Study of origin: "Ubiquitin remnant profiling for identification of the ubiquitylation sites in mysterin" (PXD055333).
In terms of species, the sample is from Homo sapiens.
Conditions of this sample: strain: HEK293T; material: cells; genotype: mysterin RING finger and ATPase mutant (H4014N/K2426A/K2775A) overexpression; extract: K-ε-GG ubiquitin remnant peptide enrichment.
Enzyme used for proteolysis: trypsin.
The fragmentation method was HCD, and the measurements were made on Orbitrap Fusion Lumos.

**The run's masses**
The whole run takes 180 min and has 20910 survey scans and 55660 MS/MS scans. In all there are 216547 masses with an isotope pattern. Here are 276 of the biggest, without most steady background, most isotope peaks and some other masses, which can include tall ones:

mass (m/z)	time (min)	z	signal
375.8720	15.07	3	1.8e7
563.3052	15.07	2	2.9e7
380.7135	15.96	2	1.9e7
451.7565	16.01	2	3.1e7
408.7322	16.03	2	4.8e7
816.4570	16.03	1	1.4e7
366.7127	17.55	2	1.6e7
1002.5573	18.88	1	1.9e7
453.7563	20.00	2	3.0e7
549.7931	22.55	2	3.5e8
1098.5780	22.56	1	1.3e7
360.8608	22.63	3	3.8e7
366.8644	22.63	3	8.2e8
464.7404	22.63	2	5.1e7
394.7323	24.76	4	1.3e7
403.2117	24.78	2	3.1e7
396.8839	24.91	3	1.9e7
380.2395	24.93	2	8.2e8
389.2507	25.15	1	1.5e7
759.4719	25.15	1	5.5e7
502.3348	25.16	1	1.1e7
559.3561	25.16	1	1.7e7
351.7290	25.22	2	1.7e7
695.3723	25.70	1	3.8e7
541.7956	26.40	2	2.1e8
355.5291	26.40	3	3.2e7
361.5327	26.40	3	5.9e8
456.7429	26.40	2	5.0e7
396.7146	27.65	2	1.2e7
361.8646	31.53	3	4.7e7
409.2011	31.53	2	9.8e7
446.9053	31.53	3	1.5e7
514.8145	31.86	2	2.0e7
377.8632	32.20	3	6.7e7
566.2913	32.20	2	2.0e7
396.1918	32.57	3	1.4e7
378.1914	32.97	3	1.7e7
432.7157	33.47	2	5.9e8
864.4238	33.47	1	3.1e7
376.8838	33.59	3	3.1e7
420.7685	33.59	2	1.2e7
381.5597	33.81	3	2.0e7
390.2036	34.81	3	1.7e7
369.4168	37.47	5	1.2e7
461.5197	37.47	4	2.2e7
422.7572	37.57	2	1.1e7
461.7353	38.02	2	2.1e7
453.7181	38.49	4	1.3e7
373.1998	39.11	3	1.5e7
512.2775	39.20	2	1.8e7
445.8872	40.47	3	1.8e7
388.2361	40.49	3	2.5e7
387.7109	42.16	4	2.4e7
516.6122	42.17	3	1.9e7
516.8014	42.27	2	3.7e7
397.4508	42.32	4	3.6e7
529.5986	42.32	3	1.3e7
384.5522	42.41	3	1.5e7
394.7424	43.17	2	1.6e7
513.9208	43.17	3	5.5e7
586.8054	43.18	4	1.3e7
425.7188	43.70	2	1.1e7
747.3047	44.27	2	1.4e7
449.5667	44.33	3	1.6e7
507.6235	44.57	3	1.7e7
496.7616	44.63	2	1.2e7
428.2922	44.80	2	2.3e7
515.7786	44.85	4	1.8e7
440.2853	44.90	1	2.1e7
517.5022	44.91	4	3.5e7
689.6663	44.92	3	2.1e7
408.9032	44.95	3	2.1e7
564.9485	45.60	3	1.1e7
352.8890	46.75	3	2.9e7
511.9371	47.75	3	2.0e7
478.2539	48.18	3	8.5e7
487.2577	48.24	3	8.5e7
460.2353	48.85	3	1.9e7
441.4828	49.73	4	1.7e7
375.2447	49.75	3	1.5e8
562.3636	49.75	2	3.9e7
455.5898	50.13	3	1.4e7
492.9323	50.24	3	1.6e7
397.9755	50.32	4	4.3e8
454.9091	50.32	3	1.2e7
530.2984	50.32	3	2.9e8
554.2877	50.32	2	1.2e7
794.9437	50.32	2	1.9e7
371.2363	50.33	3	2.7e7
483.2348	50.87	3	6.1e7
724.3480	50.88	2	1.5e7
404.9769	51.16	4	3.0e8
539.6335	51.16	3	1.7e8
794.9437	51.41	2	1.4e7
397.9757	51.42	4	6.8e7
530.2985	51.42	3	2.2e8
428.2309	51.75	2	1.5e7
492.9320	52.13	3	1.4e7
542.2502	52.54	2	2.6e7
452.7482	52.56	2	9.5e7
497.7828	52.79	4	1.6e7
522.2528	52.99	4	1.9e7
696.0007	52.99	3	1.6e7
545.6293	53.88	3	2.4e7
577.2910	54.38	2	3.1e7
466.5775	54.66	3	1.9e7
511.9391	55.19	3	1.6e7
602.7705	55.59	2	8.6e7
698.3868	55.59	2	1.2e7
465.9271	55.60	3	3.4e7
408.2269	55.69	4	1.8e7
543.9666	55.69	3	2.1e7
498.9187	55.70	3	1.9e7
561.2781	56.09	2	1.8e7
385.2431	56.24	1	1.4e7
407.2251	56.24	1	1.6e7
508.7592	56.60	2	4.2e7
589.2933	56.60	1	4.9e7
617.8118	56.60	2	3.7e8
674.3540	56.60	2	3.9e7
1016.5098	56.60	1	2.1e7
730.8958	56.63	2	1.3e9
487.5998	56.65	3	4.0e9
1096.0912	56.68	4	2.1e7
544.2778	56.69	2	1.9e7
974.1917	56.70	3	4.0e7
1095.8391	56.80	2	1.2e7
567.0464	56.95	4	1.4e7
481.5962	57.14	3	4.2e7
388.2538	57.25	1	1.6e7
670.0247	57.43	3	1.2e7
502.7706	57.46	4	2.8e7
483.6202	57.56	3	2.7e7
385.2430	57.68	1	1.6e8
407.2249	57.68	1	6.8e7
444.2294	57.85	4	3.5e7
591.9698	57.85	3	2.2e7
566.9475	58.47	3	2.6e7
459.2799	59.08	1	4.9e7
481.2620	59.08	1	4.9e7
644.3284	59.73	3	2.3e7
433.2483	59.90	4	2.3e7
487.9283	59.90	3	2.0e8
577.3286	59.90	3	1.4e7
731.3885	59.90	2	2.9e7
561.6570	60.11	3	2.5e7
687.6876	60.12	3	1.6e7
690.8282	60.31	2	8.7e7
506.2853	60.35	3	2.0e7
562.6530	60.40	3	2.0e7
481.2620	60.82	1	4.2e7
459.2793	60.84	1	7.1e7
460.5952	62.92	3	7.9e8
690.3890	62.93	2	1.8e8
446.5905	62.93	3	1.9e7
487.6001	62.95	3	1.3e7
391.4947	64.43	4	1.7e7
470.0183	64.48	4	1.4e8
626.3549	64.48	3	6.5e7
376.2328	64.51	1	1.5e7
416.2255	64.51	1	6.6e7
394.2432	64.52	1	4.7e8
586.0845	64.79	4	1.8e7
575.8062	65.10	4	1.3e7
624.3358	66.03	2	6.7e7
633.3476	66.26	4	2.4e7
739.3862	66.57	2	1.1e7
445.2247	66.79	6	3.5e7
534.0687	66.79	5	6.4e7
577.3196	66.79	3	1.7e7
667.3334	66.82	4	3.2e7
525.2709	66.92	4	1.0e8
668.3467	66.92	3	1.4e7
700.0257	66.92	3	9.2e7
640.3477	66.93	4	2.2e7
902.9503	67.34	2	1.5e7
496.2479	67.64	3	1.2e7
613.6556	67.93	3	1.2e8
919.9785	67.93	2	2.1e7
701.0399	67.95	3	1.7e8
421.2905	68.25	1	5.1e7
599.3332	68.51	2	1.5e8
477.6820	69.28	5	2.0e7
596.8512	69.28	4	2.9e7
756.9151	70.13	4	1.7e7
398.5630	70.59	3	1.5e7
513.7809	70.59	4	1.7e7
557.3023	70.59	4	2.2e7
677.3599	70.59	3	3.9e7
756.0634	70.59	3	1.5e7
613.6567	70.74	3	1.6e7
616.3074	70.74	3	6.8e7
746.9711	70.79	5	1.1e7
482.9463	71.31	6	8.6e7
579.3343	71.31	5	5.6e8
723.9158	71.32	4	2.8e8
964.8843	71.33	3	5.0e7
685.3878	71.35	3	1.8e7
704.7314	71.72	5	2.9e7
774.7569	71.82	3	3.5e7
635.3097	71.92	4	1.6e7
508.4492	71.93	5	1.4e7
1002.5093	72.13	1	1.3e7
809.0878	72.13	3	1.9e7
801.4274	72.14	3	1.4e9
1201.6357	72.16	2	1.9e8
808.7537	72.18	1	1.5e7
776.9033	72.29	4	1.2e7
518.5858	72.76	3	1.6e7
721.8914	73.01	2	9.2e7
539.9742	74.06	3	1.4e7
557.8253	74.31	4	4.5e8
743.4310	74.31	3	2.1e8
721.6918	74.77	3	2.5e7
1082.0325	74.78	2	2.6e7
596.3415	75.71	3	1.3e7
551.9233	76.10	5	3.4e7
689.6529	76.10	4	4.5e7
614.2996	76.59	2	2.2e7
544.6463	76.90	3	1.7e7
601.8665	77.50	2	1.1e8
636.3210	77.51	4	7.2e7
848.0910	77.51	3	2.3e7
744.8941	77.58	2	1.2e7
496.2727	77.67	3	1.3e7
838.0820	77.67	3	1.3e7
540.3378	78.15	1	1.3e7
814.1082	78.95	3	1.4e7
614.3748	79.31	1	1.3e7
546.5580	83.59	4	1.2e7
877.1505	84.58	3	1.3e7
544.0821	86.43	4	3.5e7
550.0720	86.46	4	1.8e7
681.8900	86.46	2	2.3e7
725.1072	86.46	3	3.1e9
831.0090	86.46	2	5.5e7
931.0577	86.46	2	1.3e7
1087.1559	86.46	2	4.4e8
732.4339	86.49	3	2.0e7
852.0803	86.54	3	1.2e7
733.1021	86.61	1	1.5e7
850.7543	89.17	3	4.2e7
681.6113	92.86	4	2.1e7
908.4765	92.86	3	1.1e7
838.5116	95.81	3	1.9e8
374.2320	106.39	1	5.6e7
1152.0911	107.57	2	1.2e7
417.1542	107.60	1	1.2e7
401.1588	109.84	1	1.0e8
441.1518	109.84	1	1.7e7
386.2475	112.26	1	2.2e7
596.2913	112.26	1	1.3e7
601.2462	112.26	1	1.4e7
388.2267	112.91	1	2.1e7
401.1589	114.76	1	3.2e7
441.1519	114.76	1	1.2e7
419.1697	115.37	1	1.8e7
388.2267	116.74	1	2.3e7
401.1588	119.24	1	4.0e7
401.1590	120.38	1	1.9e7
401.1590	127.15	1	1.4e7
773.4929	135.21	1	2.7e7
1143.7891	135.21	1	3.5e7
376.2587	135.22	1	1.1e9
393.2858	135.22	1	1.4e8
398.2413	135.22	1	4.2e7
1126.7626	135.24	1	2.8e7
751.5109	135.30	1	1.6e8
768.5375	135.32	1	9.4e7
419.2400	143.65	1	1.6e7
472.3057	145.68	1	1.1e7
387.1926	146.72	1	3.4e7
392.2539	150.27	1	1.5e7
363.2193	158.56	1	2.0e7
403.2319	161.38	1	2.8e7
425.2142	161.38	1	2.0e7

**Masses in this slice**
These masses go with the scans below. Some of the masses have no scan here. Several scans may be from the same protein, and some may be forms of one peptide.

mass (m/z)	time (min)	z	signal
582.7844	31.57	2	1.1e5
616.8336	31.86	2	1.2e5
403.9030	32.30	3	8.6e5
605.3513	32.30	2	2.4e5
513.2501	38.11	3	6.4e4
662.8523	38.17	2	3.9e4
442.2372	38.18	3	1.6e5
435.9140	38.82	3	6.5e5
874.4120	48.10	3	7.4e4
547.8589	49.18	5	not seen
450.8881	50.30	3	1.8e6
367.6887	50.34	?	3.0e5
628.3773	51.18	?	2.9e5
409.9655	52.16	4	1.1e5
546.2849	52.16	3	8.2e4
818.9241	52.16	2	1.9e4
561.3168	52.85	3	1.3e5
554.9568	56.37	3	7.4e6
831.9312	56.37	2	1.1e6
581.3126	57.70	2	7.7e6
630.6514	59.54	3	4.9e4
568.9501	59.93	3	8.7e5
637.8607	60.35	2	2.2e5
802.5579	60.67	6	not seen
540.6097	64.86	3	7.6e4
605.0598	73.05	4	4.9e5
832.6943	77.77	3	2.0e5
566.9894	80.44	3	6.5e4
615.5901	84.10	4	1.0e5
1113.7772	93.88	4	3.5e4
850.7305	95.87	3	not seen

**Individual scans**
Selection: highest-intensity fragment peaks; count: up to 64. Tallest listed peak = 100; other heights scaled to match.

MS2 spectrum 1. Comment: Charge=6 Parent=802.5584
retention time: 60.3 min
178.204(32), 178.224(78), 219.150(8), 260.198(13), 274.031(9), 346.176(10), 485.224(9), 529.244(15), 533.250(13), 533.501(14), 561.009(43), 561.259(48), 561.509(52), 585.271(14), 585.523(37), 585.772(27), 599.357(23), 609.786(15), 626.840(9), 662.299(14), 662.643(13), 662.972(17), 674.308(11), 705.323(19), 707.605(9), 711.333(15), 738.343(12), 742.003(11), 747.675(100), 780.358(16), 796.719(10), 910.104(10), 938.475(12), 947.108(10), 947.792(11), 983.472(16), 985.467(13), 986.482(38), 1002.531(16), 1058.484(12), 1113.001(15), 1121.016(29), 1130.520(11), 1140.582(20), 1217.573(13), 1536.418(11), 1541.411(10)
Explained peaks: none
Peptide candidates: unidentified

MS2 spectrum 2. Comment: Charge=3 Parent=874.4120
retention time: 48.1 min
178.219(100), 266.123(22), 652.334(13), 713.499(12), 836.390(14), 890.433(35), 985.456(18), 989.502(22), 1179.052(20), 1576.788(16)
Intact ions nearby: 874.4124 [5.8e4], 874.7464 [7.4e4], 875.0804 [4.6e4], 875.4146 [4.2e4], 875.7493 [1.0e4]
Explained peaks: 890.433 y8+; 989.502 y9+; 266.123 b2+; 985.456 y17++
Peptide candidates:
* HQGVMVGMGQK(+114.04)DSYVGDEAQSKR (prob. 60%)
From: Actin, cytoplasmic 2 (ACTG1, P63261) (or a close relative), if the peptide is right

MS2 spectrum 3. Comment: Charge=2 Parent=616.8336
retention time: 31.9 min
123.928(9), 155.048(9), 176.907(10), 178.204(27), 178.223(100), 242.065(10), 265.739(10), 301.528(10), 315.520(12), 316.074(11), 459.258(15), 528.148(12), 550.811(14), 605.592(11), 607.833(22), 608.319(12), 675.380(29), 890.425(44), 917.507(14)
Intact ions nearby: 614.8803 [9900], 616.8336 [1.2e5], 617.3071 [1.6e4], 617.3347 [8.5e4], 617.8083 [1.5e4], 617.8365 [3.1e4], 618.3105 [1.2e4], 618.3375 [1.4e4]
Explained peaks: 675.380 y6+; 607.833 prec-H2O++; 459.258 y7++; 917.507 y7+; 608.319 prec-NH3++
Peptide candidates:
* ESVK(+114.04)GSLDRK (prob. 60%)
From: DCN1-like protein 1 (DCUN1D1, Q96GG9), if the peptide is right

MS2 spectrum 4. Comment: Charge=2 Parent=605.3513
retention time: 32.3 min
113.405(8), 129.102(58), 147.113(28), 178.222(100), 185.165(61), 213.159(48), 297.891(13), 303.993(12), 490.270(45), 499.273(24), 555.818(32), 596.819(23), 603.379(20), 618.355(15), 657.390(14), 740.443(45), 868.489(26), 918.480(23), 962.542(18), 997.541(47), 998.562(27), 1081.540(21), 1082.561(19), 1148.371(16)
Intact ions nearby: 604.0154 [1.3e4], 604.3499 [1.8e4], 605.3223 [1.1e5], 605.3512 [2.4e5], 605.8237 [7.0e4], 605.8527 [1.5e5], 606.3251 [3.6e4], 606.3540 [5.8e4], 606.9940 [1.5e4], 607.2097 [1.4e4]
Explained peaks: 185.165 a2+; 129.102 y1-H2O+; 213.159 b2+; 997.541 y7+; 490.270 y7-H2O++; 740.443 y5+; 555.818 y8++; 147.113 y1+; 868.489 y6+; 499.273 y7++; 603.379 y4+; 962.542 b7+
Peptide candidates:
* VLEQHK(+114.04)LTK (prob. 99%)
From: Radixin (RDX, P35241)

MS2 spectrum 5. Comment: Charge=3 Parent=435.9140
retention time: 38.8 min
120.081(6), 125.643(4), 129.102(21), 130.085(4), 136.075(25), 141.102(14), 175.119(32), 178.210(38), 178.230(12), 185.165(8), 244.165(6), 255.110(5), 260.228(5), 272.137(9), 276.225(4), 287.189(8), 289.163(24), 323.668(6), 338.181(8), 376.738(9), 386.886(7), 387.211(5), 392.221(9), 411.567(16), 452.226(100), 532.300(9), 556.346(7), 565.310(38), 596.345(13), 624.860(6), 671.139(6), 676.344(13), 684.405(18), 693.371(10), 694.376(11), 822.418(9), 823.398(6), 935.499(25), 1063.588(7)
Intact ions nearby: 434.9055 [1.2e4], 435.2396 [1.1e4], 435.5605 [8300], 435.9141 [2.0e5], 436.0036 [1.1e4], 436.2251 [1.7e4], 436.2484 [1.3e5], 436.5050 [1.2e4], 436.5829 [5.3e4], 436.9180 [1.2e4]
Explained peaks: 452.226 y3+; 565.310 y4+; 175.119 y1+; 935.499 y7+; 136.075 imm. Y; 289.163 y2+; 676.344 y5-NH3+; 596.345 b4-NH3+; 693.371 y5+; 822.418 y6+; 272.137 y2-NH3+
Peptide candidates:
* KK(+114.04)LEQLYNR (prob. 55%)
* K(+114.04)KLEQLYNR (prob. 45%)
From: DCN1-like protein 1 (DCUN1D1, Q96GG9)

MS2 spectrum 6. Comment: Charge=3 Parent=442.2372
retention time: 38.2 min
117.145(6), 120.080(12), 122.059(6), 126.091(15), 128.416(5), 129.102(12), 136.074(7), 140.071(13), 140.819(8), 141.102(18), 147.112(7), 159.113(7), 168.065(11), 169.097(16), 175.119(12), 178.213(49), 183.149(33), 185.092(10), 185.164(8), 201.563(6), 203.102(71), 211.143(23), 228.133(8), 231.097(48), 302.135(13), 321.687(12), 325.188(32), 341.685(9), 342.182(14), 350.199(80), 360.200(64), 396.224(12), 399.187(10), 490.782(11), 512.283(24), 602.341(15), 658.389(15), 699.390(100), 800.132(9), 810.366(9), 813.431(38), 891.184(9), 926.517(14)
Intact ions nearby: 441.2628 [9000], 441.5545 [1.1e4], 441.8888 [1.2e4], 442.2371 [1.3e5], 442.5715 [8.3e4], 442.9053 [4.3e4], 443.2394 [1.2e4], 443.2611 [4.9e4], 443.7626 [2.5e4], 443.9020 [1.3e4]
Explained peaks: 699.390 y5+; 350.199 y5++; 203.102 a2+; 360.200 y3+; 231.097 b2+; 813.431 y6+; 183.149 int. PL-CO; 325.188 int. PLN; 512.283 y8++; 211.143 int. PL; 141.102 int. AP-CO; 169.097 int. AP; 602.341 y4+; 926.517 y7+; 302.135 b3+; 396.224 int. APLN; 175.119 y1+; 399.187 b4+; 341.685 y5-NH3++; 228.133 int. LN
Peptide candidates:
* TEAPLNPK(+114.04)ANR (prob. 99%)
From: Actin, cytoplasmic 2 (ACTG1, P63261) (or a close relative)

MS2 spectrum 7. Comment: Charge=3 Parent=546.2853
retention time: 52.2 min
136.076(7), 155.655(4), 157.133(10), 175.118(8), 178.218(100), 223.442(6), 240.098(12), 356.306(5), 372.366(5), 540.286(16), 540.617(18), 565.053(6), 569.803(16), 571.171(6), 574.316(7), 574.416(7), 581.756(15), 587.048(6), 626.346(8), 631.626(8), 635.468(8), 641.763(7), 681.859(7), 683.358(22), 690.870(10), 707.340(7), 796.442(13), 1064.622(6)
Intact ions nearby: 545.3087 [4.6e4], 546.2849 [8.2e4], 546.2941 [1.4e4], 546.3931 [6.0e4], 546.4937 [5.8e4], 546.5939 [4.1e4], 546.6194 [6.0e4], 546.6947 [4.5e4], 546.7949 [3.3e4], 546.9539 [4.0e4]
Explained peaks: 683.358 y4+; 540.617 prec-H2O+++ iso1; 540.286 prec-H2O+++; 569.803 y8++; 796.442 y5+; 240.098 b2-NH3+; 690.870 y10++; 626.346 y9++; 175.118 y1+; 681.859 y10-H2O++
Peptide candidates:
* QQELDNLLHEK(+114.04)R (prob. 99%)
From: Transducin beta-like protein 3 (TBL3, Q12788)

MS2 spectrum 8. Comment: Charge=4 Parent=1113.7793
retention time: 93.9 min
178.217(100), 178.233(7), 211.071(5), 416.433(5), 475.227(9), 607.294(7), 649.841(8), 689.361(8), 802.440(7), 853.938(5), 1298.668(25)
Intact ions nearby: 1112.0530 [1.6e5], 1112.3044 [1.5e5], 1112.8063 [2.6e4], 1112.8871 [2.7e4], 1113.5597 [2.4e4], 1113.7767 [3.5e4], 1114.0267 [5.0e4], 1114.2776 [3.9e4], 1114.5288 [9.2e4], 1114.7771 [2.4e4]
Explained peaks: 1298.668 y12+; 475.227 y4+; 689.361 y6+; 649.841 y12++; 802.440 y7+; 607.294 b5+
Peptide candidates:
* LC(+57.02)YVALDFEQEM(+15.99)ATAASSSSLEK(+114.04)SYELPDGQVITIGNER (prob. 60%)
From: Actin, cytoplasmic 2 (ACTG1, P63261) (or a close relative), if the peptide is right

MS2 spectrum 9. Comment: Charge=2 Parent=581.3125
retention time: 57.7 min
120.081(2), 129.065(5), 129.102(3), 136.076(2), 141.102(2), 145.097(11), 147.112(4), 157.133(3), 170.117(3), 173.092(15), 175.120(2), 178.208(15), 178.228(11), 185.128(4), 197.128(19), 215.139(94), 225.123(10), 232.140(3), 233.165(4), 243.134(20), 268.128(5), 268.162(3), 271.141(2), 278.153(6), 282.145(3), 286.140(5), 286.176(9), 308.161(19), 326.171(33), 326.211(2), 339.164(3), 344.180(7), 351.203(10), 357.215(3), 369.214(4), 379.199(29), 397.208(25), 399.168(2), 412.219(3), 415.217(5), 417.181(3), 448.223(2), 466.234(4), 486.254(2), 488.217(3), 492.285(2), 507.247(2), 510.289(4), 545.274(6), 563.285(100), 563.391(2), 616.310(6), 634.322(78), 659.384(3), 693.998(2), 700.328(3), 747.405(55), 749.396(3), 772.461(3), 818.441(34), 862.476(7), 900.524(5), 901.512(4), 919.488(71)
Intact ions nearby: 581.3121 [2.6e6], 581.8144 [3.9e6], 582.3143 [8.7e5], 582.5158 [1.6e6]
Explained peaks: 563.285 y5+; 215.139 a2+; 634.322 y6+; 919.488 y9+; 747.405 y7+; 818.441 y8+; 326.171 b3-H2O+; 379.199 y3+; 397.208 b4-H2O+; 243.134 b2+; 173.092 int. TA; 145.097 int. TA-CO; 225.123 b2-H2O+; 286.176 int. ITA; 344.180 b3+; 545.274 y5-H2O+; 616.310 y6-H2O+; 278.153 y2+; 415.217 b4+; 286.140 int. PST; 268.128 int. PST-H2O; 510.289 b5-H2O+; 147.112 y1+; 185.128 int. AL; 466.234 y4+; 369.214 int. LAPS; 357.215 int. TALA; 417.181 int. PSTM; 157.133 int. AL-CO; 129.102 y1-H2O+; 282.145 y5++; 448.223 y4-H2O+
Peptide candidates:
* EITALAPSTMK (prob. 99%)
From: Actin, cytoplasmic 2 (ACTG1, P63261) (or a close relative)

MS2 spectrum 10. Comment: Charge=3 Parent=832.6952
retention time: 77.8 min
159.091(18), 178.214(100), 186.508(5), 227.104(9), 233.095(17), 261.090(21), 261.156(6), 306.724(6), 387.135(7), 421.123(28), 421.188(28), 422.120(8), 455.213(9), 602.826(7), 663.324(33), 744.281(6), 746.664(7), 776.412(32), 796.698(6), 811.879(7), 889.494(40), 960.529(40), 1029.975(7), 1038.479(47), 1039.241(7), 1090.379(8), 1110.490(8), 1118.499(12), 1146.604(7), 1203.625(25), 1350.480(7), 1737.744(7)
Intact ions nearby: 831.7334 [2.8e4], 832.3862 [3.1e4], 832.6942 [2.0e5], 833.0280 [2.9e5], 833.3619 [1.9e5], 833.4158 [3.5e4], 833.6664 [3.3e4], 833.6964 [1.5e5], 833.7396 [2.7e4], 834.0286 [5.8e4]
Explained peaks: 1038.479 y17++; 889.494 y7+; 960.529 y8+; 663.324 y5+; 776.412 y6+; 421.188 y4+; 421.123 b3+; 1203.625 y10+; 261.090 b2+; 159.091 imm. W; 233.095 a2+; 1118.499 y18++; 455.213 int. PEID; 227.104 int. PE; 387.135 int. EC(+57.02)P; 1146.604 y9+; 1350.480 b11+; 1029.975 y17-NH3++; 261.156 y3+
Peptide candidates:
* MEC(+57.02)PEIDC(+57.02)EEGWALLK(+114.04)C(+57.02)GGK (prob. 99%)
From: Antiviral innate immune response effector IFIT1 (IFIT1, P09914)

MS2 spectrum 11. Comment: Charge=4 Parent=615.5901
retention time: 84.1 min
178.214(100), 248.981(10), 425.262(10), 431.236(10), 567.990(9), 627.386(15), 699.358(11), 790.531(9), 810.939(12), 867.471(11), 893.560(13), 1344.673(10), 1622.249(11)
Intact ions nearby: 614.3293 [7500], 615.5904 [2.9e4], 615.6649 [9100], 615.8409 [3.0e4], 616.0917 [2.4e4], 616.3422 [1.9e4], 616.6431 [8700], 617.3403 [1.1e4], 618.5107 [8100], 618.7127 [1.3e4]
Explained peaks: 893.560 y7+; 810.939 y14++; 425.262 y3+
Peptide candidates:
* NQK(+114.04)LLQAGEENQVLELLIHR (prob. 60%)
From: Mediator of RNA polymerase II transcription subunit 4 (MED4, Q9NPJ6), if the peptide is right

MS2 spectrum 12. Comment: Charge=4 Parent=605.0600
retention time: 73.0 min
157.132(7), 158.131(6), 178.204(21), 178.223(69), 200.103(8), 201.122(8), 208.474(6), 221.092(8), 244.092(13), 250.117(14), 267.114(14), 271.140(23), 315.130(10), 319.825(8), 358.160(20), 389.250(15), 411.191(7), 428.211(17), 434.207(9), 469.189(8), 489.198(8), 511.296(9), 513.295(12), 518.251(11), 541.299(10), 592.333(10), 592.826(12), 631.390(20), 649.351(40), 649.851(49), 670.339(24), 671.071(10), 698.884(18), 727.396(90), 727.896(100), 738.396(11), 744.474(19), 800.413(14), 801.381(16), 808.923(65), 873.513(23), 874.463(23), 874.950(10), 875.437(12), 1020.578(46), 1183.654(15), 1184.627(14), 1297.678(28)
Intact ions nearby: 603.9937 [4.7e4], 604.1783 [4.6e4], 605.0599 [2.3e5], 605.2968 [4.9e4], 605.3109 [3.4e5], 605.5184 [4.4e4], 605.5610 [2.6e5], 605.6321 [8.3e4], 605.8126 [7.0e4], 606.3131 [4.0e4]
Explained peaks: 727.896 y11++ iso1; 727.396 y11++; 808.923 y12++; 649.851 y9++ iso1; 1020.578 y7+; 649.351 y9++; 1297.678 y9+; 670.339 b6+; 873.513 y6+; 271.140 int. GVN; 631.390 y4+; 358.160 int. DLE; 744.474 y5+; 698.884 y10++; 428.211 b4+; 801.381 b7+; 1183.654 y8+; 389.250 y3+; 800.413 y12-NH3++; 244.092 int. QD; 315.130 int. AQD; 592.333 y8++; 541.299 b5+; 434.207 int. YGVN; 200.103 int. AQ; 221.092 int. YG; 157.132 a2+; 411.191 b4-NH3+
Peptide candidates:
* IAQDLEMYGVNYFEIK(+114.04)NKK (prob. 55%)
* IAQDLEMYGVNYFEIKNK(+114.04)K (prob. 40%)
From: Radixin (RDX, P35241)

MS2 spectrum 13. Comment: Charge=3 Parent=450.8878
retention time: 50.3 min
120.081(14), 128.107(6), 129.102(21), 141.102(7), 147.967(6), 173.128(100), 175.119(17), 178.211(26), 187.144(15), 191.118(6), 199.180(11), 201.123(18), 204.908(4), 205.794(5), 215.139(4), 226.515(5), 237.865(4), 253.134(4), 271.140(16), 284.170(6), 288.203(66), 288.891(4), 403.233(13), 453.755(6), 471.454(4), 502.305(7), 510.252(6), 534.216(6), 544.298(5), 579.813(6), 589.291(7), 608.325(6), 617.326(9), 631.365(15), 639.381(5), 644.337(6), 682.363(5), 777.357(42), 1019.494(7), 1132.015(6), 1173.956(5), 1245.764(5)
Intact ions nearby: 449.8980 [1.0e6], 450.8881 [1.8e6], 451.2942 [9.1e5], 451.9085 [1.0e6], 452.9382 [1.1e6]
Explained peaks: 173.128 a2+; 288.203 y2+; 777.357 y6+; 201.123 b2+; 175.119 y1+; 403.233 y3+; 617.326 y5+; 1019.494 y7+; 510.252 y7++; 534.216 int. MK(+114.04)C(+57.02)
Peptide candidates:
* SIMK(+114.04)C(+57.02)DVDIR (prob. 99%)
From: Actin, cytoplasmic 2 (ACTG1, P63261) (or a close relative)

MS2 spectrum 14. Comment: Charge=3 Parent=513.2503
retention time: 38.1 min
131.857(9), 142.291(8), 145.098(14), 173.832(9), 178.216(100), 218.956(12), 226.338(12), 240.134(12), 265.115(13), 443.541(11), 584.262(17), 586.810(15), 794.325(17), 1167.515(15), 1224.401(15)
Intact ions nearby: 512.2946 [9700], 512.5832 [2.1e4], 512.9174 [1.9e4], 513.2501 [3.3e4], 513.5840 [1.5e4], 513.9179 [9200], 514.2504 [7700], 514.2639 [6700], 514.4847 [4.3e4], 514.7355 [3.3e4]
Explained peaks: 584.262 y8++; 794.325 y6+; 1167.515 y8+; 145.098 a2+
Peptide candidates:
* TAVVMK(+114.04)TC(+57.02)QEEK (prob. 55%)
From: Splicing factor 3B subunit 1 (SF3B1, O75533), if the peptide is right

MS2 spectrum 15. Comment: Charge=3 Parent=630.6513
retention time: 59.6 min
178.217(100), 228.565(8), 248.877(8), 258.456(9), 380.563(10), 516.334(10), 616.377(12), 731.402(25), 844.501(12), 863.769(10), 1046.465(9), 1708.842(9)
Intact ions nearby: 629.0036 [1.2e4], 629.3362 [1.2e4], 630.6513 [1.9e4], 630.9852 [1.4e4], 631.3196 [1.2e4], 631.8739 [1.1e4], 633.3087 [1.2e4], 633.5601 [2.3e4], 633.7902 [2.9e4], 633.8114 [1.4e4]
Explained peaks: 731.402 y6+; 616.377 y5+; 844.501 y7+; 1046.465 b7+
Peptide candidates:
* ERK(+114.04)EMEELDTLNIR (prob. 60%)
From: DDB1- and CUL4-associated factor 6 (DCAF6, Q58WW2), if the peptide is right

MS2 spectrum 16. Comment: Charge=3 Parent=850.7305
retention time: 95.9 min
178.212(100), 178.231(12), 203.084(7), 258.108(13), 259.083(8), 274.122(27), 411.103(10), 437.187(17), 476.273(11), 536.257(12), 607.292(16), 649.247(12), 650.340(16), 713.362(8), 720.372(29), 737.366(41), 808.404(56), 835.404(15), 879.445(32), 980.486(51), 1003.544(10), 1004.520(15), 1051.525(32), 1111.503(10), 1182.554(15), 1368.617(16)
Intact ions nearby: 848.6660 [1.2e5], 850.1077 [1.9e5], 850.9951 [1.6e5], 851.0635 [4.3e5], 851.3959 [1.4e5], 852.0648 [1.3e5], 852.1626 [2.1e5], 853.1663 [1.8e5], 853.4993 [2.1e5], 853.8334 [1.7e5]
Explained peaks: 808.404 y8+; 980.486 y10+; 737.366 y7+; 1051.525 y11+; 879.445 y9+; 720.372 b6+; 274.122 b2+; 437.187 b3+; 650.340 y6+; 607.292 b5+; 1368.617 b11+; 1182.554 y12+; 835.404 b7+; 258.108 int. EQ; 536.257 b4+; 476.273 y4+; 1111.503 b9+; 203.084 int. MA
Peptide candidates:
* LC(+57.02)YVALDFEQEMATAASSSSLEK (prob. 99%)
From: Actin, cytoplasmic 2 (ACTG1, P63261) (or a close relative)

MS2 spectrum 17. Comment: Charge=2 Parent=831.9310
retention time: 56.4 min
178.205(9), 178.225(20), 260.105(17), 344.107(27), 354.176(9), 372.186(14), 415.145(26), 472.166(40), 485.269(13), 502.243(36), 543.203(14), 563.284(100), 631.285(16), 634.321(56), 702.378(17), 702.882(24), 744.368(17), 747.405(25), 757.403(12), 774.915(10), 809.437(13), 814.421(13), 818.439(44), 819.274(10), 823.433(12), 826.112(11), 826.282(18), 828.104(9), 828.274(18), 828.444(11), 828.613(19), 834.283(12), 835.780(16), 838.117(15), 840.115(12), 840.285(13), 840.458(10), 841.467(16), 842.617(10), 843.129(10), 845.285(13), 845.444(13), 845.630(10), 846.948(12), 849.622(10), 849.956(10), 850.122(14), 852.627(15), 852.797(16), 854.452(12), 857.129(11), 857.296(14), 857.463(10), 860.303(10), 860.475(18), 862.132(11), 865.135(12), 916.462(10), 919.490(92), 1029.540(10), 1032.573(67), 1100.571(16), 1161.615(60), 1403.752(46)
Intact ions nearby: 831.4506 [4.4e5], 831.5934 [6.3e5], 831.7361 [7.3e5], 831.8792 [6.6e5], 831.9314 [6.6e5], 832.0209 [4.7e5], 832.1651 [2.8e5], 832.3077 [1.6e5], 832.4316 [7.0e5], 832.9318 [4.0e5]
Compared with scan 9, this peptide measures about 501.24 Da heavier. Shared peaks include scan 9's y5+, y6+, y7+, y8+ and y9+. Shifted by that mass: that scan's b2+ to 744.368 (b5+ here), b4+ to 916.462 (b7+ here).
Explained peaks: 563.284 y5+; 919.490 y9+; 1032.573 y10+; 1161.615 y11+; 634.321 y6+; 1403.752 y12+; 818.439 y8+; 502.243 b3+; 747.405 y7+; 702.882 y12++ iso1; 744.368 b5+; 260.105 b2+; 702.378 y12++; 1100.571 b9+; 631.285 b4+; 372.186 int. K(+114.04)E; 485.269 int. K(+114.04)EI; 757.403 y13-H2O++; 916.462 b7+; 1029.540 b8+; 354.176 int. K(+114.04)E-H2O
Peptide candidates:
* MQK(+114.04)EITALAPSTMK (prob. 99%)
From: Actin, cytoplasmic 2 (ACTG1, P63261) (or a close relative)

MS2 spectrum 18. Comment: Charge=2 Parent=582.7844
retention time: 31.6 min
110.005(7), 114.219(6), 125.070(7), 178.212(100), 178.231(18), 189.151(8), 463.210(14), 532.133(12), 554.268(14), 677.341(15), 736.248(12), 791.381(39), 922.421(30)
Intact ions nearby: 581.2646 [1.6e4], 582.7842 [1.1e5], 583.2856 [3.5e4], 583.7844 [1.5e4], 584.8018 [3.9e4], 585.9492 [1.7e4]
Explained peaks: 791.381 y6+; 922.421 y7+; 677.341 y5+; 463.210 y3+
Peptide candidates:
* K(+114.04)MNTIQC(+57.02)R (prob. 99%)
From: HEAT repeat-containing protein 3 (HEATR3, Q7Z4Q2)

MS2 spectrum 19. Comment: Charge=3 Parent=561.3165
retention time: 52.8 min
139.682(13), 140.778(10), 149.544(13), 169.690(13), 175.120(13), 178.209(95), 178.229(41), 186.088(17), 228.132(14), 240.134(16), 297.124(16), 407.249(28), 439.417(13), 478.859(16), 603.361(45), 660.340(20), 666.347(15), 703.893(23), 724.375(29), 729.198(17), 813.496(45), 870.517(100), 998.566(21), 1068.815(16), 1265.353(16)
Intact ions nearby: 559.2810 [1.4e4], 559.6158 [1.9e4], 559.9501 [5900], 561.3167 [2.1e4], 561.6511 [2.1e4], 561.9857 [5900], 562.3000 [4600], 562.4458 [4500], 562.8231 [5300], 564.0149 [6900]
Explained peaks: 870.517 y7+; 813.496 y6+; 603.361 y4+; 407.249 y6++; 703.893 y12-H2O++; 998.566 y8+; 186.088 int. QG; 240.134 b3-H2O+; 666.347 b7-H2O+; 175.120 y1+
Peptide candidates:
* GTVQGQLQGPISK(+114.04)VR (prob. 90%)
From: Acylphosphatase-1 (ACYP1, P07311)

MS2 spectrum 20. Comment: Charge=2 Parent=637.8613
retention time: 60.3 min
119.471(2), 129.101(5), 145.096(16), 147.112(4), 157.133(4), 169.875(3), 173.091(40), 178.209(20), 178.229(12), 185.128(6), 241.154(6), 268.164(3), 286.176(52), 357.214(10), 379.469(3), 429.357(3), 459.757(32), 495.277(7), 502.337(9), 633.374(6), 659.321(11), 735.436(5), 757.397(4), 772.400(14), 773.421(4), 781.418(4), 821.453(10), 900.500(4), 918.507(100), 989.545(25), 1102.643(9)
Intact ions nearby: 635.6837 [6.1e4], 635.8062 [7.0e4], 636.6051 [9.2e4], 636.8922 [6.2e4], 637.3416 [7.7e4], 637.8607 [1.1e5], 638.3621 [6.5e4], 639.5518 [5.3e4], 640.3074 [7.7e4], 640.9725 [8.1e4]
Explained peaks: 918.507 y7+; 286.176 b3+; 173.091 b2+; 459.757 y7++; 989.545 y8+; 145.096 a2+; 772.400 int. PSTMK(+114.04)I; 659.321 int. PSTMK(+114.04); 821.453 y6+; 357.214 b4+; 1102.643 y9+; 502.337 y3+; 495.277 y8++; 185.128 int. AL; 633.374 y4+; 129.101 y1-H2O+; 147.112 y1+; 157.133 int. AL-CO; 900.500 y7-H2O+; 268.164 b3-H2O+
Peptide candidates:
* TALAPSTMK(+114.04)IK (prob. 99%)
From: Actin, cytoplasmic 2 (ACTG1, P63261) (or a close relative)

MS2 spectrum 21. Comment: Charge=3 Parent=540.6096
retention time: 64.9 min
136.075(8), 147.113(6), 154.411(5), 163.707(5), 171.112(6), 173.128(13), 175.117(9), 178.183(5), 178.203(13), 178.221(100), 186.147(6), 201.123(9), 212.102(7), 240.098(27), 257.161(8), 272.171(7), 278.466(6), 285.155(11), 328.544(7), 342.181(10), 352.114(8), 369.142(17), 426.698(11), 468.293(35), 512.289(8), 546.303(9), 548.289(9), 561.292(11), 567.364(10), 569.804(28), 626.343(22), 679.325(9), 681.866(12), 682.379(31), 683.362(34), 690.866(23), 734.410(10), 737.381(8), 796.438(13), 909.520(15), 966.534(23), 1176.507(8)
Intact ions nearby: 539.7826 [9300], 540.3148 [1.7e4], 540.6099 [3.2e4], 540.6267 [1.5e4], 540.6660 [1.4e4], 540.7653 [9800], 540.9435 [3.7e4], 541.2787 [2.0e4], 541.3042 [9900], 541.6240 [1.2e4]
Against scan 7, this peptide measures about 17.03 Da lighter. Recurring here: scan 7's y1+, y4+, y5+, y8++, y9++ and y10++.
Explained peaks: 683.362 y4+; 569.804 y8++; 240.098 b2+; 690.866 y10++; 626.343 y9++; 369.142 b3+; 909.520 y6+; 796.438 y5+; 681.866 y10-H2O++; 561.292 y8-NH3++; 342.181 y4++; 546.303 y3+; 175.117 y1+; 512.289 y7++; 352.114 b3-NH3+; 212.102 a2+
Peptide candidates:
* (-17.03)-QQELDNLLHEK(+114.04)R (prob. 99%)
From: Transducin beta-like protein 3 (TBL3, Q12788)

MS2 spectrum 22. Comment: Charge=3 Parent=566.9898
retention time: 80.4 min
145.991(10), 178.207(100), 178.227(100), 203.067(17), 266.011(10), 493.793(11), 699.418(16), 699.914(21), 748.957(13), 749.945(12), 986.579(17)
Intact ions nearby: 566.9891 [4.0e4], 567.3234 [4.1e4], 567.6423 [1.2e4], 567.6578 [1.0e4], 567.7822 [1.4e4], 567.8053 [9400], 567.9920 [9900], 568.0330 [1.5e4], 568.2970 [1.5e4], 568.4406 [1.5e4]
Explained peaks: 699.914 y11++ iso1; 203.067 b2+; 986.579 y7+; 699.418 y11++; 748.957 y12++; 493.793 y7++
Peptide candidates:
* SDVNAIIHYLK(+114.04)AIK (prob. 45%)
* SDVNAIIHYLKAIK(+114.04) (prob. 10%)
From: Antiviral innate immune response effector IFIT1 (IFIT1, P09914), if the peptide is right

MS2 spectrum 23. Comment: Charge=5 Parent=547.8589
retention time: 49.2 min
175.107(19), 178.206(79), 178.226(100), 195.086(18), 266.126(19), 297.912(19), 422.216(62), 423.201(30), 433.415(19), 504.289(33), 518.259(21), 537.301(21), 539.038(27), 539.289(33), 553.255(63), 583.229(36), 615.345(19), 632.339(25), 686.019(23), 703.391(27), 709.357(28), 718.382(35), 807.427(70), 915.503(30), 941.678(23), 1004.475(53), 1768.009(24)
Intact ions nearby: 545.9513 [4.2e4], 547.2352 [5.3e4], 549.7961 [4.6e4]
Explained peaks: 553.255 b5+; 422.216 b4+; 1004.475 y8+; 504.289 y3+; 423.201 b11+++; 709.357 b7+; 703.391 y5+; 632.339 y4+; 266.126 b2+
Peptide candidates:
* HQGVMVGMGQK(+114.04)DSYVGDEAQSK(+114.04)R (prob. 35%)
From: Actin, cytoplasmic 2 (ACTG1, P63261) (or a close relative), if the peptide is right

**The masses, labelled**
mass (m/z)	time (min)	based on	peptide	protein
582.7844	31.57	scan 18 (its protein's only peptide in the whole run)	K(+114.04)MNTIQC(+57.02)R	HEATR3 (rests on one peptide)
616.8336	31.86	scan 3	ESVK(+114.04)GSLDRK (uncertain)	DCUN1D1, if the peptide is right
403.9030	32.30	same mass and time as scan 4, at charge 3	VLEQHK(+114.04)LTK	RDX
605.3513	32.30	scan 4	VLEQHK(+114.04)LTK	RDX
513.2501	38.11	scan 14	TAVVMK(+114.04)TC(+57.02)QEEK (uncertain)	SF3B1, if the peptide is right
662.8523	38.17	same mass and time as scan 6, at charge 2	TEAPLNPK(+114.04)ANR	ACTG1 (or a close relative)
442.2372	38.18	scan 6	TEAPLNPK(+114.04)ANR	ACTG1 (or a close relative)
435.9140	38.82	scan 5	KK(+114.04)LEQLYNR (site uncertain)	DCUN1D1
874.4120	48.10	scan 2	HQGVMVGMGQK(+114.04)DSYVGDEAQSKR (uncertain)	ACTG1 (or a close relative), if the peptide is right
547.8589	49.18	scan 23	HQGVMVGMGQK(+114.04)DSYVGDEAQSK(+114.04)R (only a guess)	ACTG1 (or a close relative), if the peptide is right
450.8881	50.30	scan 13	SIMK(+114.04)C(+57.02)DVDIR	ACTG1 (or a close relative)
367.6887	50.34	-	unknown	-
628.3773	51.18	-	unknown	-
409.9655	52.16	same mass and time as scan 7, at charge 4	QQELDNLLHEK(+114.04)R	TBL3
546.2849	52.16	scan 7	QQELDNLLHEK(+114.04)R	TBL3
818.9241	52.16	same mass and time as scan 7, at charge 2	QQELDNLLHEK(+114.04)R	TBL3
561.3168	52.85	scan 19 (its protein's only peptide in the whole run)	GTVQGQLQGPISK(+114.04)VR	ACYP1 (rests on one peptide)
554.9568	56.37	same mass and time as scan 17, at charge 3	MQK(+114.04)EITALAPSTMK	ACTG1 (or a close relative)
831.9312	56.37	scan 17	MQK(+114.04)EITALAPSTMK	ACTG1 (or a close relative)
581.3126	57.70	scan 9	EITALAPSTMK	ACTG1 (or a close relative)
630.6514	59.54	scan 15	ERK(+114.04)EMEELDTLNIR (uncertain)	DCAF6, if the peptide is right
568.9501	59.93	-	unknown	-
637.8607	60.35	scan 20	TALAPSTMK(+114.04)IK	ACTG1 (or a close relative)
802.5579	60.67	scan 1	unknown	-
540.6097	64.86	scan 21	(-17.03)-QQELDNLLHEK(+114.04)R	TBL3
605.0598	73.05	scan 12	IAQDLEMYGVNYFEIK(+114.04)NKK (site uncertain)	RDX
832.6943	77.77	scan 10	MEC(+57.02)PEIDC(+57.02)EEGWALLK(+114.04)C(+57.02)GGK	IFIT1
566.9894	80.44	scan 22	SDVNAIIHYLK(+114.04)AIK (only a guess)	IFIT1, if the peptide is right
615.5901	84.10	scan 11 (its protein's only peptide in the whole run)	NQK(+114.04)LLQAGEENQVLELLIHR (uncertain)	MED4, if the peptide is right (rests on one peptide)
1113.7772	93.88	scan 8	LC(+57.02)YVALDFEQEM(+15.99)ATAASSSSLEK(+114.04)SYELPDGQVITIGNER (uncertain)	ACTG1 (or a close relative), if the peptide is right
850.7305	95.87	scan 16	LC(+57.02)YVALDFEQEMATAASSSSLEK	ACTG1 (or a close relative)

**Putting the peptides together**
- Scans 4 and 12: 2 peptides of Radixin (RDX, P35241). These scans cover residues 157-165 and 194-212 of its 583 residues.
- Scans 6, 9, 13, 16, 17 and 20: 6 peptides of Actin, cytoplasmic 2 (ACTG1, P63261). These scans cover residues 106-116, 216-238, 281-290 and 313-328 of its 375 residues. Each could also come from a close relative. Scans 2, 8 and 23 may belong here too.